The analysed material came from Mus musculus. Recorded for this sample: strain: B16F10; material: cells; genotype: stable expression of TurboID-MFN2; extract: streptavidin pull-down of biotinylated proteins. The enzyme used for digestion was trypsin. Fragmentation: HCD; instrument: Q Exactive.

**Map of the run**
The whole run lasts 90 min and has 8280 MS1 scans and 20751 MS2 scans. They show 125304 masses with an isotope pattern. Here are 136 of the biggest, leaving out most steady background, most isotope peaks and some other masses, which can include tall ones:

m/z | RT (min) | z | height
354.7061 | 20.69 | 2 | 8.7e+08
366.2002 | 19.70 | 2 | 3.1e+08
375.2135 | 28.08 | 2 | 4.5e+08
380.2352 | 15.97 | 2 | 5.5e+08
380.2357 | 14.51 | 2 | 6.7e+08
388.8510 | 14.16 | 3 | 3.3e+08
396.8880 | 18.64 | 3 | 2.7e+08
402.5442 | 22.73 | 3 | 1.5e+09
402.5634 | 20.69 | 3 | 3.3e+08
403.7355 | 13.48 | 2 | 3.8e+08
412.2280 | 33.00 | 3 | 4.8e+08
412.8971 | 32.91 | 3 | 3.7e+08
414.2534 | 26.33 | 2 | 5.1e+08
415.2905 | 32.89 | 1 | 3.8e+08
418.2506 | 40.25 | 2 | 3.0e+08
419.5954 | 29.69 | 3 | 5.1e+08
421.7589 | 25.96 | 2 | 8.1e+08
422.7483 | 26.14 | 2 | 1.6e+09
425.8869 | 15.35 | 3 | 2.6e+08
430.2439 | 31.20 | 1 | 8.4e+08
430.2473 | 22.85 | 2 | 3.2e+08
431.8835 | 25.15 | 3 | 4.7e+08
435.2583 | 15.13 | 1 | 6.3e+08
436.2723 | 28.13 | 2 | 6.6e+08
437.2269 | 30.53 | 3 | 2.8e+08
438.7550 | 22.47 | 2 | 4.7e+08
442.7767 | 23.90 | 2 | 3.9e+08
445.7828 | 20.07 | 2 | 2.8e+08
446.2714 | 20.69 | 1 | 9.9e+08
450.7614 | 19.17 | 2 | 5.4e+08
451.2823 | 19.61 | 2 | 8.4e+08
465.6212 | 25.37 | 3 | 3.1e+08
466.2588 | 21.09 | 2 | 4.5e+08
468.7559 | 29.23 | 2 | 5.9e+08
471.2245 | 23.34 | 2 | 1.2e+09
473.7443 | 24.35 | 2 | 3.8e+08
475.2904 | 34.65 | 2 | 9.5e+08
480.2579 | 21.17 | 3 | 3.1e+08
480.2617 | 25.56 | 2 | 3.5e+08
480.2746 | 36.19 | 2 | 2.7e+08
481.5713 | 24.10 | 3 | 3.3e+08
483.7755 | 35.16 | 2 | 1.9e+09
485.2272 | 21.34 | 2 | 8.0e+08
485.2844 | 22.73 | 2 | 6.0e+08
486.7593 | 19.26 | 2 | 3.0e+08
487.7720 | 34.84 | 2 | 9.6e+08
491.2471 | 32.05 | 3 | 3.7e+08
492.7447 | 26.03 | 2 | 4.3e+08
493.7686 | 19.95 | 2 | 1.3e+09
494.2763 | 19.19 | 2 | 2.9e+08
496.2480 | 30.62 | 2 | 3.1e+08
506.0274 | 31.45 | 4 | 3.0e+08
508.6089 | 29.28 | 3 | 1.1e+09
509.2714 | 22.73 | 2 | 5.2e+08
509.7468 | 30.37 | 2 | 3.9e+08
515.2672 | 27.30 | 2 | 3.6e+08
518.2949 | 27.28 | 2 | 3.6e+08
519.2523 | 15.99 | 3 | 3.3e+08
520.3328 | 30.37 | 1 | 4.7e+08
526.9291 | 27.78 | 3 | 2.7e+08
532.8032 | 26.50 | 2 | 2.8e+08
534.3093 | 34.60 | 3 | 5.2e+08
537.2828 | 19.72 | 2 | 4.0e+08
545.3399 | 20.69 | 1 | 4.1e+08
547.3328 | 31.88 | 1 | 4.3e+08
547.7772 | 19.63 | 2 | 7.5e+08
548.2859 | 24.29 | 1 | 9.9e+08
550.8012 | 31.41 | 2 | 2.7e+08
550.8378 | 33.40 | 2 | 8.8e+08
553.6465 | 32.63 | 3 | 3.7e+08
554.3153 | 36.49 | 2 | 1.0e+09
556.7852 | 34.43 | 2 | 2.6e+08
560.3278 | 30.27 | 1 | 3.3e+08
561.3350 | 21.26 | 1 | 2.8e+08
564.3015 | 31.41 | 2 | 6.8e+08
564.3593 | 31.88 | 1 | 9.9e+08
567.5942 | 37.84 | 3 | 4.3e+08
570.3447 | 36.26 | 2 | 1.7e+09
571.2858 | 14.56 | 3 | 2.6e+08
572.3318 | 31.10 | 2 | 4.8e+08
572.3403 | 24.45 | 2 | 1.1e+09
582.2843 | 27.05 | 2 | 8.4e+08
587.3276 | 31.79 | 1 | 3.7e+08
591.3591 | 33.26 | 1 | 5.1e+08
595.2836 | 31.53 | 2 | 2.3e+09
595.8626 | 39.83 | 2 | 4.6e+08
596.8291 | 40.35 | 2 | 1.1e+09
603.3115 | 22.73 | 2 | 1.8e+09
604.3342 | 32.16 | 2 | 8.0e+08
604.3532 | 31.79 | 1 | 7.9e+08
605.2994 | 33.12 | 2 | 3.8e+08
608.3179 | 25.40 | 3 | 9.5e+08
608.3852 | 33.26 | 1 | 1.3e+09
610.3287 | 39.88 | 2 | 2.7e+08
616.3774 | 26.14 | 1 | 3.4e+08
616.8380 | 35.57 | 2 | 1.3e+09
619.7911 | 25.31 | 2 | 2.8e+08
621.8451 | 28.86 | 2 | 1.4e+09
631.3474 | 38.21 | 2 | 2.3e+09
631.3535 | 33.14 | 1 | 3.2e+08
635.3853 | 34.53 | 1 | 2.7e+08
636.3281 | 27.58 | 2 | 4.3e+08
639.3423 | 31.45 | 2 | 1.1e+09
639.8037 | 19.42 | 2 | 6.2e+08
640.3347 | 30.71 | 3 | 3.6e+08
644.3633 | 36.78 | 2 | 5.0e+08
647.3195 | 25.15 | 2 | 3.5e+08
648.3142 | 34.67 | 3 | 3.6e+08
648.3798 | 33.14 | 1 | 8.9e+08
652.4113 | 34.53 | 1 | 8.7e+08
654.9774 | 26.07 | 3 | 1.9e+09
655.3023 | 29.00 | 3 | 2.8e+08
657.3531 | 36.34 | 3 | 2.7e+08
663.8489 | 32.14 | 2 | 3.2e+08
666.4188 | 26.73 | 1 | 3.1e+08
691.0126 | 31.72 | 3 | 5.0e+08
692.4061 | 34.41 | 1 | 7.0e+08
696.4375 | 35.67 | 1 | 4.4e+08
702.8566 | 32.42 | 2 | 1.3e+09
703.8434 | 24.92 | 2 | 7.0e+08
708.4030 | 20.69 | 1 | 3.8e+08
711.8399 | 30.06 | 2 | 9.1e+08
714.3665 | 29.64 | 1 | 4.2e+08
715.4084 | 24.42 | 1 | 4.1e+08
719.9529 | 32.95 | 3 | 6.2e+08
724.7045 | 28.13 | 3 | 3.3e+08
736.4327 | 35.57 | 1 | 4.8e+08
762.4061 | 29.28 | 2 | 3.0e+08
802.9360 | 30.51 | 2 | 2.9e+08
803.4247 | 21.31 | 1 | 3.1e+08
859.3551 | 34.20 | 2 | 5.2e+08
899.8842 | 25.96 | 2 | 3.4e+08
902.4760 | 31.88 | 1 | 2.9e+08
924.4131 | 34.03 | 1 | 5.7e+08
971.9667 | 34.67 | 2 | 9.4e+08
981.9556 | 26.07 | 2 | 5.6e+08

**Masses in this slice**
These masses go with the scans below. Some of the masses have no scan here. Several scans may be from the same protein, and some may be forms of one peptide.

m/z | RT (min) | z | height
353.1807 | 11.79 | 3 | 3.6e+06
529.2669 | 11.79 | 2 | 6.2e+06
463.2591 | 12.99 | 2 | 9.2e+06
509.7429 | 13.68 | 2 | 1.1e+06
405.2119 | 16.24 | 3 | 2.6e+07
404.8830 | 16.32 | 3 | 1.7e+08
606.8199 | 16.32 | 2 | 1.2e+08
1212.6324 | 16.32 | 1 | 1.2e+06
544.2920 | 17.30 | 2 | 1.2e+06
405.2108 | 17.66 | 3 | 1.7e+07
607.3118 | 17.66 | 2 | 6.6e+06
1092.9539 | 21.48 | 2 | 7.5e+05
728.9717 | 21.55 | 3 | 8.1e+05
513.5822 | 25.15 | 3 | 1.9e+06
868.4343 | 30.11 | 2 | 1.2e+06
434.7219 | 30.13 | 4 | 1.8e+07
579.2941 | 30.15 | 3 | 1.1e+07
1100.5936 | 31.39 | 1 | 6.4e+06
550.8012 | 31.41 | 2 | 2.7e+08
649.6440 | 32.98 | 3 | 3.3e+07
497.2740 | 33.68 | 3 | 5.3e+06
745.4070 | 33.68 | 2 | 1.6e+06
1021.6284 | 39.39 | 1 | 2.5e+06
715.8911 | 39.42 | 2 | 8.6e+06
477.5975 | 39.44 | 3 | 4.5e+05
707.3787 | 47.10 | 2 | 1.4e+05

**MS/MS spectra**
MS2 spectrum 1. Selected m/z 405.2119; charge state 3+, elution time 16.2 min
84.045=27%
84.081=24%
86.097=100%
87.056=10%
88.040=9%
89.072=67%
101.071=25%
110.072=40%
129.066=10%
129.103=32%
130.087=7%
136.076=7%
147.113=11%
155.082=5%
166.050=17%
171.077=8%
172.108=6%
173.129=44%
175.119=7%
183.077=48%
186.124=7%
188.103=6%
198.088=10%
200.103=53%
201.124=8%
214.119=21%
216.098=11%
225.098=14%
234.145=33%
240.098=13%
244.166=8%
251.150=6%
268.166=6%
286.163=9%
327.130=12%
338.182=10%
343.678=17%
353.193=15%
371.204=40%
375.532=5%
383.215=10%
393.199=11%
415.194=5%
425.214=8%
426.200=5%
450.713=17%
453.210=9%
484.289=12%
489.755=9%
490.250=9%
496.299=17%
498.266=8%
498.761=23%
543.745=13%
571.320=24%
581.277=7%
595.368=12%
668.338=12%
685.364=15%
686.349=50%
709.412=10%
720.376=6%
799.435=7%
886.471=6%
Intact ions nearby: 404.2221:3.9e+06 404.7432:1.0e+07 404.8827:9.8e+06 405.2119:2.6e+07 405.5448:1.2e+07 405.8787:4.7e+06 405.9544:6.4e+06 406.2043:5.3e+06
Matched peaks: 147.113 = y1 +K | 234.145 = y2 +S | 371.204 = y3 +H | 484.289 = y4 +I | 571.320 = y5 +S | 286.163 = y5++ | 686.349 = y6 +N[Deamidated] | 343.678 = y6++ | 799.435 = y7 +L | 886.471 = y8 +S | 200.103 = b2 +AQ | 415.194 = b4 +QS | 129.103 = y1-H2O | 130.087 = y1-NH3 | 353.193 = y3-H2O | 668.338 = y6-H2O | 498.761 = y9-H2O++ | 183.077 = b2-NH3 | 172.108 = a2 | 173.129 = internal SL-CO | 188.103 = internal QS-CO | 198.088 = internal QS-H2O | 201.124 = internal SL | 216.098 = internal QS | 225.098 = internal HS | 251.150 = internal IH | 338.182 = internal SIH | 425.214 = internal SIHS | 453.210 = internal N[Deamidated]SIH | 84.045 = imm Q-NH3 | 84.081 = imm K-NH3 | 86.097 = imm L/I | 101.071 = imm Q | 110.072 = imm H
Match: AQQSLN[Deamidated]SIHSK (very high)

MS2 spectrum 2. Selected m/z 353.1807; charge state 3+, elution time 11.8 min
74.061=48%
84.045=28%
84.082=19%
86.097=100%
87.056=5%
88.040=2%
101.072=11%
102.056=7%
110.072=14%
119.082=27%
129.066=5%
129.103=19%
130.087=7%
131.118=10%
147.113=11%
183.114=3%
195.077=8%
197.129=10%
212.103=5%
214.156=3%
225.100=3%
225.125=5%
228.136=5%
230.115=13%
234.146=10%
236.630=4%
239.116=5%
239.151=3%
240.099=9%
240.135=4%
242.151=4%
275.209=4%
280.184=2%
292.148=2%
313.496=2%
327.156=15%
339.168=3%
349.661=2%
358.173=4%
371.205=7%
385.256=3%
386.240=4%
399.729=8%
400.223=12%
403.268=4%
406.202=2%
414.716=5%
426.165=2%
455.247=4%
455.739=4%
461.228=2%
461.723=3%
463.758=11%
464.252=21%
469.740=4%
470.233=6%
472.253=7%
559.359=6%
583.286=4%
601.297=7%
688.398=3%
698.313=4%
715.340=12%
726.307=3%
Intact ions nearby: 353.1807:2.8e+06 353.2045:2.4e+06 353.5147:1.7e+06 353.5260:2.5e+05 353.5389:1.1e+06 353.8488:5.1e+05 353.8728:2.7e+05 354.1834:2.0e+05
Matched peaks: 147.113 = y1 +K | 74.061 = y1++ | 234.146 = y2 +S | 371.205 = y3 +H | 472.253 = y4 +T | 236.630 = y4++ | 601.297 = y5 +E | 715.340 = y6 +N | 358.173 = y6++ | 414.716 = y7++ +L | 230.115 = b2 +TQ | 129.103 = y1-H2O | 130.087 = y1-NH3 | 583.286 = y5-H2O | 292.148 = y5-H2O++ | 698.313 = y6-NH3 | 349.661 = y6-NH3++ | 406.202 = y7-NH3++ | 469.740 = y8-H2O++ | 470.233 = y8-NH3++ | 212.103 = b2-H2O | 214.156 = internal QL-CO | 225.100 = internal HS | 228.136 = internal LN | 239.116 = internal TH | 242.151 = internal QL | 84.045 = imm E-H2O | 84.082 = imm K-NH3 | 86.097 = imm L/I | 87.056 = imm N | 101.072 = imm Q | 102.056 = imm E | 110.072 = imm H
Match: TQLNETHSK (very high)

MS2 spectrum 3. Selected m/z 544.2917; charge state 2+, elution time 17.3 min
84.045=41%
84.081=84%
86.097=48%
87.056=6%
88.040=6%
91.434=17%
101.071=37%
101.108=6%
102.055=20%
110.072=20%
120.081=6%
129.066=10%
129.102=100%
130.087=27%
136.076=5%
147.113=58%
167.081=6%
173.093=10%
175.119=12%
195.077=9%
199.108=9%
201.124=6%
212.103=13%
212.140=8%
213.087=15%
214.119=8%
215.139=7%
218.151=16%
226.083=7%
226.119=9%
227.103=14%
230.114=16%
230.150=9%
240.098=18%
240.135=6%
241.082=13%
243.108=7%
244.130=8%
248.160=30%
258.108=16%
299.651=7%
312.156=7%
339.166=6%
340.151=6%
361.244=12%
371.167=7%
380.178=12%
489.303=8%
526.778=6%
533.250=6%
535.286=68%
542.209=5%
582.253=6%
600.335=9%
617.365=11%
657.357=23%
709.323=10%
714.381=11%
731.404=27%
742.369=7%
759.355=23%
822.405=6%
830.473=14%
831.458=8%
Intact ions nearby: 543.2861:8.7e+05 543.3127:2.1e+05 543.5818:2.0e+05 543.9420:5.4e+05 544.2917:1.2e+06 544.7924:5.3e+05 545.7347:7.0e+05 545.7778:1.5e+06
Matched peaks: 147.113 = y1 +K | 248.160 = y2 +T | 361.244 = y3 +L | 489.303 = y4 +Q | 617.365 = y5 +Q | 731.404 = y6 +N | 830.473 = y7 +V | 258.108 = b2 +QE | 129.102 = y1-H2O | 130.087 = y1-NH3 | 230.150 = y2-H2O | 600.335 = y5-NH3 | 714.381 = y6-NH3 | 240.098 = b2-H2O | 241.082 = b2-NH3 | 339.166 = b3-H2O | 340.151 = b3-NH3 | 582.253 = b5-NH3 | 709.323 = b6-H2O | 822.405 = b7-H2O | 101.071 = a1 | 230.114 = a2 | 535.286 = precursor-H2O++ | 214.119 = internal VN | 215.139 = internal LT | 243.108 = internal NQ | 371.167 = internal NQQ | 84.045 = imm E-H2O | 84.081 = imm K-NH3 | 86.097 = imm L/I | 87.056 = imm N | 101.108 = imm K | 102.055 = imm E
Match: QEVNQQLTK (very high)

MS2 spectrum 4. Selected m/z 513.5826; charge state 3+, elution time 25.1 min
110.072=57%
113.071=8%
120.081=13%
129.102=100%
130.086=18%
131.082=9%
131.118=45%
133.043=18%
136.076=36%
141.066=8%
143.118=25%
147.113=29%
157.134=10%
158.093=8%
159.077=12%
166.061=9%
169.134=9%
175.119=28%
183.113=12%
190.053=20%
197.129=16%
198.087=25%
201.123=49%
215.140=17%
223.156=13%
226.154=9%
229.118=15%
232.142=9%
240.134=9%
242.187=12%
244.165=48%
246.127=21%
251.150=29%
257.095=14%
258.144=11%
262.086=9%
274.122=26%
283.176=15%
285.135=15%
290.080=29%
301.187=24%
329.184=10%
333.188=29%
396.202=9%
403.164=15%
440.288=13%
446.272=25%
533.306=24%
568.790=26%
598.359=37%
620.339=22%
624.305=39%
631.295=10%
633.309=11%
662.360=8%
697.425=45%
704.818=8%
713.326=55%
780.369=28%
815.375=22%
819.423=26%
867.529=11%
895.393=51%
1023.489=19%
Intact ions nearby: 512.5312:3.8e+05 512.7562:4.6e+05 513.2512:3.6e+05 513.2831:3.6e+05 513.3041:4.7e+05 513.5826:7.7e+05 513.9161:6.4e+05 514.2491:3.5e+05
Matched peaks: 175.119 = y1 +R | 232.142 = y2 +G | 333.188 = y3 +T | 446.272 = y4 +L | 533.306 = y5 +S | 620.339 = y6 +S | 780.369 = y7 +C[Carbamidomethyl] | 895.393 = y8 +D | 1023.489 = y9 +K | 568.790 = y10++ +L | 633.309 = y11++ +E | 713.326 = y12++ +C[Carbamidomethyl] | 274.122 = b2 +LC[Carbamidomethyl] | 403.164 = b3 +E | 158.093 = y1-NH3 | 624.305 = y11-H2O++ | 704.818 = y12-NH3++ | 246.127 = a2 | 133.043 = imm C(cam)
Match: LC[Carbamidomethyl]ELKDC[Carbamidomethyl]SSLTGR (very high)
Further peaks fit a co-eluting peptide: GTGIVSAPVPK/2 at m/z 513.30, with 147.113 = y1 | 159.077 = b2 | 244.165 = y2 | 329.184 = b4 | 440.288 = y4 | 598.359 = y6 | 697.425 = y7 | 867.529 = y9

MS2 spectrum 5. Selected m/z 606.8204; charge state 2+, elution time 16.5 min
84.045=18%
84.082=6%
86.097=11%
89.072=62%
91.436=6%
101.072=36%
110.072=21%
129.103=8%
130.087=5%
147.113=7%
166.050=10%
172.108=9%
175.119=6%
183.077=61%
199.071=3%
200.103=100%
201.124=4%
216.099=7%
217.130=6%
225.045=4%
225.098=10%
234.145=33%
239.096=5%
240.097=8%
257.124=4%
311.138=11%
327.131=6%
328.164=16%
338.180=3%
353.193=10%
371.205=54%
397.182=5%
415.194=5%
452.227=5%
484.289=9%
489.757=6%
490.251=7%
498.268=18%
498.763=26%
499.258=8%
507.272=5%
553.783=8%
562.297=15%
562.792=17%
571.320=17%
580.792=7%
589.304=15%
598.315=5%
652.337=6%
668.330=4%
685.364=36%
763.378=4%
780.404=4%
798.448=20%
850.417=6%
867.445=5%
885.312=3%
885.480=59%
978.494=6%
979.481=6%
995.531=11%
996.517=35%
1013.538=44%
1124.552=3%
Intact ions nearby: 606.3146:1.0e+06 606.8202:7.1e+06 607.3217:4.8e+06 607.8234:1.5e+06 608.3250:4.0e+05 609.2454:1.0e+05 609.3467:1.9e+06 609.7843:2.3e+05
Relative to scan 1, this peptide measures about 0.99 Da lighter. Recurring here: that scan's b2, b4, y1, y2, y3, y4 and y5. Moved by the same mass: that scan's y6 to 685.364, y7 to 798.448, y8 to 885.480.
Matched peaks: 147.113 = y1 +K | 234.145 = y2 +S | 371.205 = y3 +H | 484.289 = y4 +I | 571.320 = y5 +S | 685.364 = y6 +N | 798.448 = y7 +L | 885.480 = y8 +S | 1013.538 = y9 +Q | 507.272 = y9++ | 200.103 = b2 +AQ | 328.164 = b3 +Q | 415.194 = b4 +S | 490.251 = b9++ | 129.103 = y1-H2O | 130.087 = y1-NH3 | 353.193 = y3-H2O | 995.531 = y9-H2O | 996.517 = y9-NH3 | 498.268 = y9-H2O++ | 498.763 = y9-NH3++ | 562.297 = y10-H2O++ | 562.792 = y10-NH3++ | 183.077 = b2-NH3 | 311.138 = b3-NH3 | 397.182 = b4-H2O | 172.108 = a2 | 201.124 = internal SL | 216.099 = internal QS | 225.098 = internal HS | 257.124 = internal QQ | 338.180 = internal SIH | 452.227 = internal NSIH | 84.045 = imm Q-NH3 | 84.082 = imm K-NH3 | 86.097 = imm L/I | 101.072 = imm Q | 110.072 = imm H
Match: AQQSLNSIHSK (very high)

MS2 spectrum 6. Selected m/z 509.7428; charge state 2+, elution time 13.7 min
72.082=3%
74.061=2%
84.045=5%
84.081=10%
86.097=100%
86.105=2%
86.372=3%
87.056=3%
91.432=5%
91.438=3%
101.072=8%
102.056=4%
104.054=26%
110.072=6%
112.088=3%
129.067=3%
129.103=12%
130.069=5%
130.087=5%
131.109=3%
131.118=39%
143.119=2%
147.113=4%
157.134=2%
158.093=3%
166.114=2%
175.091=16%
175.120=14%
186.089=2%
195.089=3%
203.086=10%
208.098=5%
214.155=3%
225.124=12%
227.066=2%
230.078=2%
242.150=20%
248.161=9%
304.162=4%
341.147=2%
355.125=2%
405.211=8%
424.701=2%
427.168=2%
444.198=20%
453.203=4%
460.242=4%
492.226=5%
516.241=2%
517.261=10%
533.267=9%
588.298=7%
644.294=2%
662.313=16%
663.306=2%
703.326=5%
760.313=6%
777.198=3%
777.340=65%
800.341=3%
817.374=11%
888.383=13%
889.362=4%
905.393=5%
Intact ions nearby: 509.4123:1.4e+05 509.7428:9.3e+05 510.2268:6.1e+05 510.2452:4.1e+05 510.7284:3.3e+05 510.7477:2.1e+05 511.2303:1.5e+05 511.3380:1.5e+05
Matched peaks: 175.120 = y1 +R | 304.162 = y2 +E | 405.211 = y3 +T | 533.267 = y4 +Q | 662.313 = y5 +E | 777.340 = y6 +N[Deamidated] | 905.393 = y7 +Q | 453.203 = y7++ | 242.150 = b2 +LQ | 158.093 = y1-NH3 | 516.241 = y4-NH3 | 760.313 = y6-NH3 | 444.198 = y7-H2O++ | 225.124 = b2-NH3 | 214.155 = a2 | 74.061 = imm T | 84.045 = imm E-H2O | 86.097 = imm L/I | 101.072 = imm Q | 102.056 = imm E | 112.088 = imm R-NH3
Match: LQN[Deamidated]EQTER (very high)

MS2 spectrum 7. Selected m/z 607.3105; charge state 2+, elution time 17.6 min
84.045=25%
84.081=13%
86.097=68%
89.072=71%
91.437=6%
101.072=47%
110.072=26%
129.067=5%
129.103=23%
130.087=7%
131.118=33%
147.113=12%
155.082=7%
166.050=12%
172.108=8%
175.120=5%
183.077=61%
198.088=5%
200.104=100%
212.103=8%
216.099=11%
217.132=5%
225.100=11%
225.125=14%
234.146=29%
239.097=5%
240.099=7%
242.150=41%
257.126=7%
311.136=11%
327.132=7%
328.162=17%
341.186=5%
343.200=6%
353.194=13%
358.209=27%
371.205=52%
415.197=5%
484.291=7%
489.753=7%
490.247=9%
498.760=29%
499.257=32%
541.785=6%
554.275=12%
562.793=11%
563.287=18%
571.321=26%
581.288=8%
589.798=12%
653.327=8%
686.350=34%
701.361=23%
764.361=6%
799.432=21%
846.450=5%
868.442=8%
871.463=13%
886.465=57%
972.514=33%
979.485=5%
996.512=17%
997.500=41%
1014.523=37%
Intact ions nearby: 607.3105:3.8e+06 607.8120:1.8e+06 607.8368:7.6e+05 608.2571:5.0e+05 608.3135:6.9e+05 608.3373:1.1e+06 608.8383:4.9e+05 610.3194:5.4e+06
Same neutral mass as scan 1, in a different charge state. Recurring here: scan 1's y1, y2, y3, y4, y5, y6, y7 and y8.
Matched peaks: 147.113 = y1 +K | 234.146 = y2 +S | 371.205 = y3 +H | 484.291 = y4 +I | 571.321 = y5 +S | 686.350 = y6 +N[Deamidated] | 799.432 = y7 +L | 886.465 = y8 +S | 1014.523 = y9 +Q | 200.104 = b2 +AQ | 328.162 = b3 +Q | 415.197 = b4 +S | 129.103 = y1-H2O | 130.087 = y1-NH3 | 353.194 = y3-H2O | 996.512 = y9-H2O | 997.500 = y9-NH3 | 498.760 = y9-H2O++ | 499.257 = y9-NH3++ | 562.793 = y10-H2O++ | 563.287 = y10-NH3++ | 183.077 = b2-NH3 | 311.136 = b3-NH3 | 172.108 = a2 | 198.088 = internal QS-H2O | 216.099 = internal QS | 225.100 = internal HS | 257.126 = internal QQ | 84.045 = imm Q-NH3 | 84.081 = imm K-NH3 | 86.097 = imm L/I | 101.072 = imm Q | 110.072 = imm H
Match: AQQSLN[Deamidated]SIHSK (very high)

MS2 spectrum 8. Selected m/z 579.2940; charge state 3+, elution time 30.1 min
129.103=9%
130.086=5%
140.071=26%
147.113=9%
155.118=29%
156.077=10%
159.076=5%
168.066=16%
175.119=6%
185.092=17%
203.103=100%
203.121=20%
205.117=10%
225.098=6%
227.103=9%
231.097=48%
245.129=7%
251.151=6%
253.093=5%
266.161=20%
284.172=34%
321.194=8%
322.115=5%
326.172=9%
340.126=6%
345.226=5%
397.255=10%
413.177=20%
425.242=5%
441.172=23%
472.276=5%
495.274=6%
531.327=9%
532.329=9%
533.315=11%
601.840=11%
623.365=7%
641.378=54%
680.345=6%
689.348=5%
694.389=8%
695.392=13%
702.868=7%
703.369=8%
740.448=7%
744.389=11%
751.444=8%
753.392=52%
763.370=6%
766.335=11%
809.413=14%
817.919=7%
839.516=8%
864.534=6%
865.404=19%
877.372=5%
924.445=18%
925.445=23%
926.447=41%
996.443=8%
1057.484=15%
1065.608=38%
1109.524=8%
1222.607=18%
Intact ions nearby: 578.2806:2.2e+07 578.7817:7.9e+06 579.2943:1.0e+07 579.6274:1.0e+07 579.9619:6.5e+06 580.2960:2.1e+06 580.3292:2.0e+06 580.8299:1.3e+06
Matched peaks: 147.113 = y1 +K | 284.172 = y2 +H | 397.255 = y3 +L | 641.378 = y5 +PF | 321.194 = y5++ | 740.448 = y6 +V | 839.516 = y7 +V | 1065.608 = y9 +PE | 533.315 = y9++ | 601.840 = y10++ +H | 702.868 = y12++ +SD | 753.392 = y13++ +T | 817.919 = y14++ +E | 231.097 = b2 +TE | 129.103 = y1-H2O | 130.086 = y1-NH3 | 266.161 = y2-H2O | 744.389 = y13-H2O++ | 203.103 = a2 | 225.098 = internal DH-CO | 227.103 = internal PE | 245.129 = internal PF | 251.151 = internal LH | 253.093 = internal DH | 322.115 = internal SDH-H2O | 326.172 = internal PEV | 340.126 = internal SDH | 425.242 = internal PEVV | 441.172 = internal TSDH | 495.274 = internal PFLH | 703.369 = y12++ M+1
Match: TETSDHPEVVPFLHK (very high)
Further peaks fit a co-eluting peptide: VMDDYSVIGR/2 at m/z 577.78, with 175.119 = y1 | 345.226 = y3 | 531.327 = y5 | 694.389 = y6 | 809.413 = y7 | 924.445 = y8

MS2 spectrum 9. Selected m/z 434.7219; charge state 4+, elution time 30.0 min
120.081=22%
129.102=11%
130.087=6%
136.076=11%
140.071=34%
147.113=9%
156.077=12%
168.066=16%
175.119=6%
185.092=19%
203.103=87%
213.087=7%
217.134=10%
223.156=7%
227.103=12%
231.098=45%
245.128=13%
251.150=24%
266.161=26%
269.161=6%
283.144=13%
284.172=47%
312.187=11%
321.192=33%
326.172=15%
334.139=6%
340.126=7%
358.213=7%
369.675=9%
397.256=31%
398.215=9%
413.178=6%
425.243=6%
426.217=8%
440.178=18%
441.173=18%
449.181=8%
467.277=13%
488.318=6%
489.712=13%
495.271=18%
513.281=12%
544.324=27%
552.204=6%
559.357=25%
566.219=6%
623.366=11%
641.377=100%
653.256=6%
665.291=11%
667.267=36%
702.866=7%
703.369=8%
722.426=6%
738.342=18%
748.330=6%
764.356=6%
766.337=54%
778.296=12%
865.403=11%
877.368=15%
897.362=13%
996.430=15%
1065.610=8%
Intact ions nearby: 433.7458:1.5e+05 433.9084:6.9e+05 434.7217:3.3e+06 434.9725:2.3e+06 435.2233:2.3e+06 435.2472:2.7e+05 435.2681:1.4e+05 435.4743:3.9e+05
The same neutral mass as scan 8, at another charge and at about the same time. The peaks in common include that scan's b2, y1, y2, y3, y5, y5++, y9 and y12++.
Matched peaks: 147.113 = y1 +K | 284.172 = y2 +H | 397.256 = y3 +L | 544.324 = y4 +F | 641.377 = y5 +P | 321.192 = y5++ | 1065.610 = y9 | 702.866 = y12++ +SDH | 231.098 = b2 +TE | 897.362 = b8 | 449.181 = b8++ | 996.430 = b9 +V | 129.102 = y1-H2O | 130.087 = y1-NH3 | 266.161 = y2-H2O | 213.087 = b2-H2O | 653.256 = b6-H2O | 440.178 = b8-H2O++ | 489.712 = b9-H2O++ | 203.103 = a2 | 217.134 = internal PF-CO | 223.156 = internal LH-CO | 227.103 = internal PE | 245.128 = internal PF | 251.150 = internal LH | 326.172 = internal PEV | 340.126 = internal SDH | 358.213 = internal PFL | 425.243 = internal PEVV | 441.173 = internal TSDH | 495.271 = internal PFLH | 120.081 = imm F | 703.369 = y12++ M+1
Match: TETSDHPEVVPFLHK (very high)

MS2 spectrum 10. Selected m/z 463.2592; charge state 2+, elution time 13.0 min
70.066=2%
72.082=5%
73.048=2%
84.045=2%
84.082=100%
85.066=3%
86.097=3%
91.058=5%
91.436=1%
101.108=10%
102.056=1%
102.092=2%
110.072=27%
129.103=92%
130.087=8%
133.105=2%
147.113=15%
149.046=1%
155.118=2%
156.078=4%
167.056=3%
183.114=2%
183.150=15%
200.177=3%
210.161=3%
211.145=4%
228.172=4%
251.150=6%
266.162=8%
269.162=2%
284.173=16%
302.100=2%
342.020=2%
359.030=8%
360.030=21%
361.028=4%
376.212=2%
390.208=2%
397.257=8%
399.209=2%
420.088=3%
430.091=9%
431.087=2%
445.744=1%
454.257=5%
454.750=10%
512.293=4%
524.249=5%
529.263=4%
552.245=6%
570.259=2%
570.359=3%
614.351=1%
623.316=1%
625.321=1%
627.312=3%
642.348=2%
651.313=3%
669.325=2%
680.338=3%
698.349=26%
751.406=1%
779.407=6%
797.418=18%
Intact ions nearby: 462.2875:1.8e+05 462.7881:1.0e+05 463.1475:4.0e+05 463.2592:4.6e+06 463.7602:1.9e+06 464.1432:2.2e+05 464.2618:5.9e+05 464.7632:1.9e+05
Matched peaks: 147.113 = y1 +K | 284.173 = y2 +H | 397.257 = y3 +L | 627.312 = y5 +DD | 698.349 = y6 +A | 797.418 = y7 +V | 399.209 = y7++ | 228.172 = b2 +KV | 529.263 = b5 +ADD | 642.348 = b6 +L | 779.407 = b7 +H | 390.208 = b7++ | 129.103 = y1-H2O | 130.087 = y1-NH3 | 266.162 = y2-H2O | 680.338 = y6-H2O | 210.161 = b2-H2O | 211.145 = b2-NH3 | 625.321 = b6-NH3 | 101.108 = a1 | 200.177 = a2 | 614.351 = a6 | 454.257 = precursor-H2O++ | 454.750 = precursor-NH3++ | 302.100 = internal ADD | 72.082 = imm V | 84.082 = imm K-NH3 | 86.097 = imm L/I | 110.072 = imm H
Match: KVADDLHK (very high)

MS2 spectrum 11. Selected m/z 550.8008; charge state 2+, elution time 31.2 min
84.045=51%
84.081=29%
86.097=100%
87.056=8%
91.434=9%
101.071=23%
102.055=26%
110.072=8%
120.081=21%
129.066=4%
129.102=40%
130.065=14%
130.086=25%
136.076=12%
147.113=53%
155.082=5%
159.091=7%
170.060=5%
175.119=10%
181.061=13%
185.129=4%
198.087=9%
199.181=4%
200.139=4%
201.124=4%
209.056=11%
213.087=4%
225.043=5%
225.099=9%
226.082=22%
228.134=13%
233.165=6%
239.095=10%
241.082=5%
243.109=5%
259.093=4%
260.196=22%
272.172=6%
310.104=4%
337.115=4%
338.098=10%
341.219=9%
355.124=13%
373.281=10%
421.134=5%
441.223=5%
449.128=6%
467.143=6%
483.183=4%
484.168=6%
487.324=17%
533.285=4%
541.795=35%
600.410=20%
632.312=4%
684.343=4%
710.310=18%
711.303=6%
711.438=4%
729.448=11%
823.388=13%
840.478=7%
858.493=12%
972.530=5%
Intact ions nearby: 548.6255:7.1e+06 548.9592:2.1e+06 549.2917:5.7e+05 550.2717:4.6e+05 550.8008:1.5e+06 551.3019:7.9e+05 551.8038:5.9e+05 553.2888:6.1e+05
Matched peaks: 147.113 = y1 +K | 260.196 = y2 +L | 373.281 = y3 +L | 487.324 = y4 +N | 600.410 = y5 +L | 729.448 = y6 +E | 858.493 = y7 +E | 972.530 = y8 +N | 243.109 = b2 +QN | 129.102 = y1-H2O | 130.086 = y1-NH3 | 711.438 = y6-H2O | 840.478 = y7-H2O | 225.099 = b2-H2O | 226.082 = b2-NH3 | 355.124 = b3-NH3 | 483.183 = b4-H2O | 484.168 = b4-NH3 | 710.310 = b6-H2O | 823.388 = b7-H2O | 101.071 = a1 | 541.795 = precursor-H2O++ | 200.139 = internal LN-CO | 228.134 = internal LN | 241.082 = internal EE-H2O | 259.093 = internal EE | 341.219 = internal LNL | 84.045 = imm E-H2O | 84.081 = imm K-NH3 | 86.097 = imm L/I | 87.056 = imm N | 102.055 = imm E
Match: QNEELNLLK (very high)

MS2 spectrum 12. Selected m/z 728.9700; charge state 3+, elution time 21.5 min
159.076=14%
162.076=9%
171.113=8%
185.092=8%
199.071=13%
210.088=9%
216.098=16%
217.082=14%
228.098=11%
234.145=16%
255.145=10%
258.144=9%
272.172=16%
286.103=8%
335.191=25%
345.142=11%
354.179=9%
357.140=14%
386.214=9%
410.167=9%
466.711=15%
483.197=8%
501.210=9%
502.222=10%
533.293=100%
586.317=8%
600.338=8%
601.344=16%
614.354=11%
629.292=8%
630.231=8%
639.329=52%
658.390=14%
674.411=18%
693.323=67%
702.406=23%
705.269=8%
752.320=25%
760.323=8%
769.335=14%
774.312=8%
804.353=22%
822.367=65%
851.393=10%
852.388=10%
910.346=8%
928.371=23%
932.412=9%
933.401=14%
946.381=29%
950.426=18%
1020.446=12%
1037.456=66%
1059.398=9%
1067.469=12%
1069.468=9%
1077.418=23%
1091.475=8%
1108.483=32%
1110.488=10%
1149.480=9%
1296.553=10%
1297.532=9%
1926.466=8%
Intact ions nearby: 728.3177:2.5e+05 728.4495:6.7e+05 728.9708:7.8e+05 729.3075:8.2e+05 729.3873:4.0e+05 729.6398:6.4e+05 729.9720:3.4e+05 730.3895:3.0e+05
Matched peaks: 234.145 = y2 +SK | 335.191 = y3 +T | 533.293 = y5 +PT | 693.323 = y6 +C[Carbamidomethyl] | 822.367 = y7 +E | 950.426 = y8 +Q | 1037.456 = y9 +S | 1108.483 = y10 +A | 1296.553 = y12 +GM | 769.335 = y15++ +GPS | 159.076 = b2 +AS | 705.269 = b8 | 946.381 = b11 +PSG | 1077.418 = b12 +M | 258.144 = y5-H2O++ | 804.353 = y7-H2O | 932.412 = y8-H2O | 933.401 = y8-NH3 | 466.711 = y8-H2O++ | 1091.475 = y10-NH3 | 760.323 = y15-H2O++ | 228.098 = b3-H2O | 357.140 = b4-H2O | 630.231 = b7-H2O | 928.371 = b11-H2O | 1059.398 = b12-H2O | 185.092 = internal PS | 199.071 = internal SE-H2O | 216.098 = internal SQ | 217.082 = internal SE | 345.142 = internal SQE
Match: ASSESGEGPSGMASQEC[Carbamidomethyl]PTTSK (very high)

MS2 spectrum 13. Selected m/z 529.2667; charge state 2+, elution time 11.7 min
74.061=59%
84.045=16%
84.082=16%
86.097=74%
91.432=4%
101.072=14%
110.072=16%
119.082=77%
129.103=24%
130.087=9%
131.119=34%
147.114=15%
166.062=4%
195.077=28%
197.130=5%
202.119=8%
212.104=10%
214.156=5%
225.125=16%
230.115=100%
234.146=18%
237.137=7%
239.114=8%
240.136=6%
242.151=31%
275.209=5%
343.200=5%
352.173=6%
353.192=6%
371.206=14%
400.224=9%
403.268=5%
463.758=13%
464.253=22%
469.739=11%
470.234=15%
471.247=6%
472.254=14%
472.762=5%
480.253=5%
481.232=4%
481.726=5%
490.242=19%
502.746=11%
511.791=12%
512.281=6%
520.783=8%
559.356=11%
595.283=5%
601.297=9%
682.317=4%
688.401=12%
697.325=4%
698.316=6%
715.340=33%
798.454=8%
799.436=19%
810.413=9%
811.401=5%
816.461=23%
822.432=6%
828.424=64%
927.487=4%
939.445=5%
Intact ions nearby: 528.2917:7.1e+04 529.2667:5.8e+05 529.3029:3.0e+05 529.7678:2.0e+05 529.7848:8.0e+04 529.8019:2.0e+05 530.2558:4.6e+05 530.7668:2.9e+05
The same neutral mass as scan 2, in a different charge state and at about the same time. Shared peaks include scan 2's b2, y1, y2, y3, y4, y5 and y6.
Matched peaks: 147.114 = y1 +K | 234.146 = y2 +S | 371.206 = y3 +H | 472.254 = y4 +T | 601.297 = y5 +E | 715.340 = y6 +N | 828.424 = y7 +L | 230.115 = b2 +TQ | 343.200 = b3 +L | 129.103 = y1-H2O | 130.087 = y1-NH3 | 353.192 = y3-H2O | 697.325 = y6-H2O | 698.316 = y6-NH3 | 810.413 = y7-H2O | 811.401 = y7-NH3 | 469.739 = y8-H2O++ | 470.234 = y8-NH3++ | 212.104 = b2-H2O | 74.061 = a1 | 202.119 = a2 | 214.156 = internal QL-CO | 239.114 = internal TH | 242.151 = internal QL | 84.045 = imm E-H2O | 84.082 = imm K-NH3 | 86.097 = imm L/I | 101.072 = imm Q | 110.072 = imm H
Match: TQLNETHSK (very high)

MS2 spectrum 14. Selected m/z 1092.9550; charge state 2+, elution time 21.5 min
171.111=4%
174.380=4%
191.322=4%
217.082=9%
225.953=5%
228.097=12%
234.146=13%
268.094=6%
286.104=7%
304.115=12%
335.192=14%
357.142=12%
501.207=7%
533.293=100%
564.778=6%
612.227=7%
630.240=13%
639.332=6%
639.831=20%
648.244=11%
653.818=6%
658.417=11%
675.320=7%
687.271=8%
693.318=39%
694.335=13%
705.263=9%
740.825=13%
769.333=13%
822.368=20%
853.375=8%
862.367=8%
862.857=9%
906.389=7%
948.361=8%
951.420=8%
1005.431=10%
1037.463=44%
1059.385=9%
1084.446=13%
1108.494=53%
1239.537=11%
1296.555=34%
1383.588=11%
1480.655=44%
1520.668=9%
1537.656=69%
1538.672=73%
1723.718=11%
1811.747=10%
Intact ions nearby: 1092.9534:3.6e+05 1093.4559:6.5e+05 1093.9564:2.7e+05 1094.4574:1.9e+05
Same neutral mass as scan 12, at another charge and at about the same time. The peaks in common include that scan's y3, y5, y6, y7, y9, y10, y12 and y15++.
Matched peaks: 234.146 = y2 +SK | 335.192 = y3 +T | 533.293 = y5 +PT | 693.318 = y6 +C[Carbamidomethyl] | 822.368 = y7 +E | 1037.463 = y9 +SQ | 1108.494 = y10 +A | 1239.537 = y11 +M | 1296.555 = y12 +G | 1383.588 = y13 +S | 1480.655 = y14 +P | 740.825 = y14++ | 1537.656 = y15 +G | 769.333 = y15++ | 1723.718 = y17 +GE | 862.367 = y17++ | 648.244 = b7 | 705.263 = b8 +G | 675.320 = y6-H2O | 228.097 = b3-H2O | 357.142 = b4-H2O | 630.240 = b7-H2O | 1084.446 = precursor-NH3++ | 217.082 = internal SE | 286.104 = internal SSE-H2O | 304.115 = internal SSE | 1538.672 = y15 M+1
Match: ASSESGEGPSGMASQEC[Carbamidomethyl]PTTSK (very high)

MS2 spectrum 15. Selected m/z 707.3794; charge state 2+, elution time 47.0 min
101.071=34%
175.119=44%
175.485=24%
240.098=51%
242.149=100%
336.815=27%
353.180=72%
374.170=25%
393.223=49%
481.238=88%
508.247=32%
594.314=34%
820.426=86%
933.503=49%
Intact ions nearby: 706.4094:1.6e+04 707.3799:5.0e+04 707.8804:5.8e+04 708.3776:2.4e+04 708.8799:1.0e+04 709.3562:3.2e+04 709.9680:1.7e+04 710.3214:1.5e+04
Matched peaks: 175.119 = y1 +R | 393.223 = y3 +AF | 508.247 = y4 +D | 820.426 = y7 +LAQ | 933.503 = y8 +L | 240.098 = b2 +[Gln->pyro-Glu]-QQ | 353.180 = b3 +L | 481.238 = b4 +Q | 594.314 = b5 +L | 242.149 = internal QL | 101.071 = imm Q
Match: [Gln->pyro-Glu]-QQLQLLAQDAFR (very high)

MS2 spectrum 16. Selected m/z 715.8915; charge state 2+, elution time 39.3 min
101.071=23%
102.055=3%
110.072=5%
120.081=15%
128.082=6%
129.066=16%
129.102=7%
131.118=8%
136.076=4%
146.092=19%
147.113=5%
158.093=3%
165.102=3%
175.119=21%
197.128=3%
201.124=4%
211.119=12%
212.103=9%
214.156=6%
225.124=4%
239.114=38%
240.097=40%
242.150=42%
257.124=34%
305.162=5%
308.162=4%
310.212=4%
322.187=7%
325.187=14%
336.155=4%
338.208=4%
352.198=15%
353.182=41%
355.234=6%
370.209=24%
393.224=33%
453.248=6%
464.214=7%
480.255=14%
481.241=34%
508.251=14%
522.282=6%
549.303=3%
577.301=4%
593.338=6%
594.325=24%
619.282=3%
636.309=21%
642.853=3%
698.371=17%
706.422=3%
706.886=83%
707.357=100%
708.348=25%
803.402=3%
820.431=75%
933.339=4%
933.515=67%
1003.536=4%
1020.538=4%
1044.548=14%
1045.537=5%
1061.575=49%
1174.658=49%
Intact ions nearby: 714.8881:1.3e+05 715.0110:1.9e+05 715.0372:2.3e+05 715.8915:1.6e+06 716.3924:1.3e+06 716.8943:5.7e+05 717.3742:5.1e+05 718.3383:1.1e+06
Relative to scan 15, the neutral mass is about 17.02 Da heavier. Recurring here: that scan's y1, y3, y4, y7 and y8. Shifted by that mass: that scan's b2 to 257.124, b3 to 370.209.
Matched peaks: 175.119 = y1 +R | 322.187 = y2 +F | 393.224 = y3 +A | 508.251 = y4 +D | 636.309 = y5 +Q | 820.431 = y7 +LA | 933.515 = y8 +L | 1061.575 = y9 +Q | 1174.658 = y10 +L | 257.124 = b2 +QQ | 370.209 = b3 +L | 158.093 = y1-NH3 | 305.162 = y2-NH3 | 619.282 = y5-NH3 | 803.402 = y7-NH3 | 1044.548 = y9-NH3 | 522.282 = y9-H2O++ | 642.853 = y11-H2O++ | 239.114 = b2-H2O | 240.097 = b2-NH3 | 352.198 = b3-H2O | 353.182 = b3-NH3 | 480.255 = b4-H2O | 481.241 = b4-NH3 | 593.338 = b5-H2O | 594.325 = b5-NH3 | 706.422 = b6-H2O | 1020.538 = b9-H2O | 101.071 = a1 | 706.886 = precursor-H2O++ | 214.156 = internal QL-CO | 242.150 = internal QL | 355.234 = internal LQL | 120.081 = imm F
Match: QQLQLLAQDAFR (very high)

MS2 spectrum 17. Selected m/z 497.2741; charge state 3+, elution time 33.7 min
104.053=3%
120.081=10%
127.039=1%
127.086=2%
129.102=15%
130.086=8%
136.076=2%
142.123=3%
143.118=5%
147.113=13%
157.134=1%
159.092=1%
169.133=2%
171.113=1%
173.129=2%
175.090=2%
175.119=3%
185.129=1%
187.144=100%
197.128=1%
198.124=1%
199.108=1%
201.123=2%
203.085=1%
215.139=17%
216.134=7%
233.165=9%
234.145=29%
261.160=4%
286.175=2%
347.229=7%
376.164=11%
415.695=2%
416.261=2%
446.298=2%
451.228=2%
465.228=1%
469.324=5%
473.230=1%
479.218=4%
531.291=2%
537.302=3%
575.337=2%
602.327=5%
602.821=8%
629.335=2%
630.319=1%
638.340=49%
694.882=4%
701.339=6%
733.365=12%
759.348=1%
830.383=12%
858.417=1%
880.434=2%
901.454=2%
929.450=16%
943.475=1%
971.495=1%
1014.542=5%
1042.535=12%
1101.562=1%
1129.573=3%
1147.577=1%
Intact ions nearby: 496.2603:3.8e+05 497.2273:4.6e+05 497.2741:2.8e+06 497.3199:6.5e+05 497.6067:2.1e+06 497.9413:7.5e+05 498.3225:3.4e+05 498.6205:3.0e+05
Matched peaks: 147.113 = y1 +K | 234.145 = y2 +S | 347.229 = y3 +I | 446.298 = y4 +V | 575.337 = y5 +E | 537.302 = y9++ | 602.821 = y10++ +M | 638.340 = y11++ +A | 694.882 = y12++ +L | 215.139 = b2 +TL | 286.175 = b3 +A | 129.102 = y1-H2O | 130.086 = y1-NH3 | 216.134 = y2-H2O | 629.335 = y11-H2O++ | 197.128 = b2-H2O | 187.144 = a2 | 157.134 = internal LA-CO | 173.129 = internal IS-CO | 175.090 = internal AM-CO | 185.129 = internal LA | 201.123 = internal IS | 203.085 = internal AM | 473.230 = internal AMNR | 104.053 = imm M
Match: TLAMNRLDEVISK (very high)

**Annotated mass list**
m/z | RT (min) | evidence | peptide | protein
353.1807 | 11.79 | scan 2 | TQLNETHSK | Ktn1
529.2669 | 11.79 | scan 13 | TQLNETHSK | Ktn1
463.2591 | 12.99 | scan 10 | KVADDLHK | Ktn1
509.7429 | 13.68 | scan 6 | LQN[Deamidated]EQTER | Ktn1
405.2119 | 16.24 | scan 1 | AQQSLN[Deamidated]SIHSK | Ktn1
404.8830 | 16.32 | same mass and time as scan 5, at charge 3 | AQQSLNSIHSK | Ktn1
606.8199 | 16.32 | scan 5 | AQQSLNSIHSK | Ktn1
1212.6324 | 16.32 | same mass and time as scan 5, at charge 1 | AQQSLNSIHSK | Ktn1
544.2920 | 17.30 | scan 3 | QEVNQQLTK | Ktn1
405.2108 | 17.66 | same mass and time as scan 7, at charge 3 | AQQSLN[Deamidated]SIHSK | Ktn1
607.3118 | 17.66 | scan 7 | AQQSLN[Deamidated]SIHSK | Ktn1
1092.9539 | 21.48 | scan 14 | ASSESGEGPSGMASQEC[Carbamidomethyl]PTTSK | Daxx
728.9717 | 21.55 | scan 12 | ASSESGEGPSGMASQEC[Carbamidomethyl]PTTSK | Daxx
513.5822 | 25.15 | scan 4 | LC[Carbamidomethyl]ELKDC[Carbamidomethyl]SSLTGR | Daxx
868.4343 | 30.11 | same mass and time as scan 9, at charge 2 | TETSDHPEVVPFLHK | Daxx
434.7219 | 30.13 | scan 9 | TETSDHPEVVPFLHK | Daxx
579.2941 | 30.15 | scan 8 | TETSDHPEVVPFLHK | Daxx
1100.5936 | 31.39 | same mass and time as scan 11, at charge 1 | QNEELNLLK | Ktn1
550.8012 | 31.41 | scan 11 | QNEELNLLK | Ktn1
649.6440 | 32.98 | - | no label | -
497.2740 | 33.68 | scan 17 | TLAMNRLDEVISK | Daxx
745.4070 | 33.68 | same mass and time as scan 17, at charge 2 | TLAMNRLDEVISK | Daxx
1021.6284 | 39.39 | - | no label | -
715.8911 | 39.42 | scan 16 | QQLQLLAQDAFR | Daxx
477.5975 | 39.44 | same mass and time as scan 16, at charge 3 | QQLQLLAQDAFR | Daxx
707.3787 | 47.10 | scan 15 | [Gln->pyro-Glu]-QQLQLLAQDAFR | Daxx

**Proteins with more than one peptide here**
- Scans 1, 2, 3, 5, 6, 7, 10, 11 and 13: 6 peptides of Kinectin (Ktn1, Q61595). These scans cover residues 1227-1252, 1254-1272 and 1317-1325 of its 1327 residues.
- Scans 4, 8, 9, 12, 14, 15, 16 and 17: 5 peptides of Death domain-associated protein 6 (Daxx, O35613). These scans cover residues 82-96, 245-257, 313-324, 372-384 and 417-438 of its 739 residues.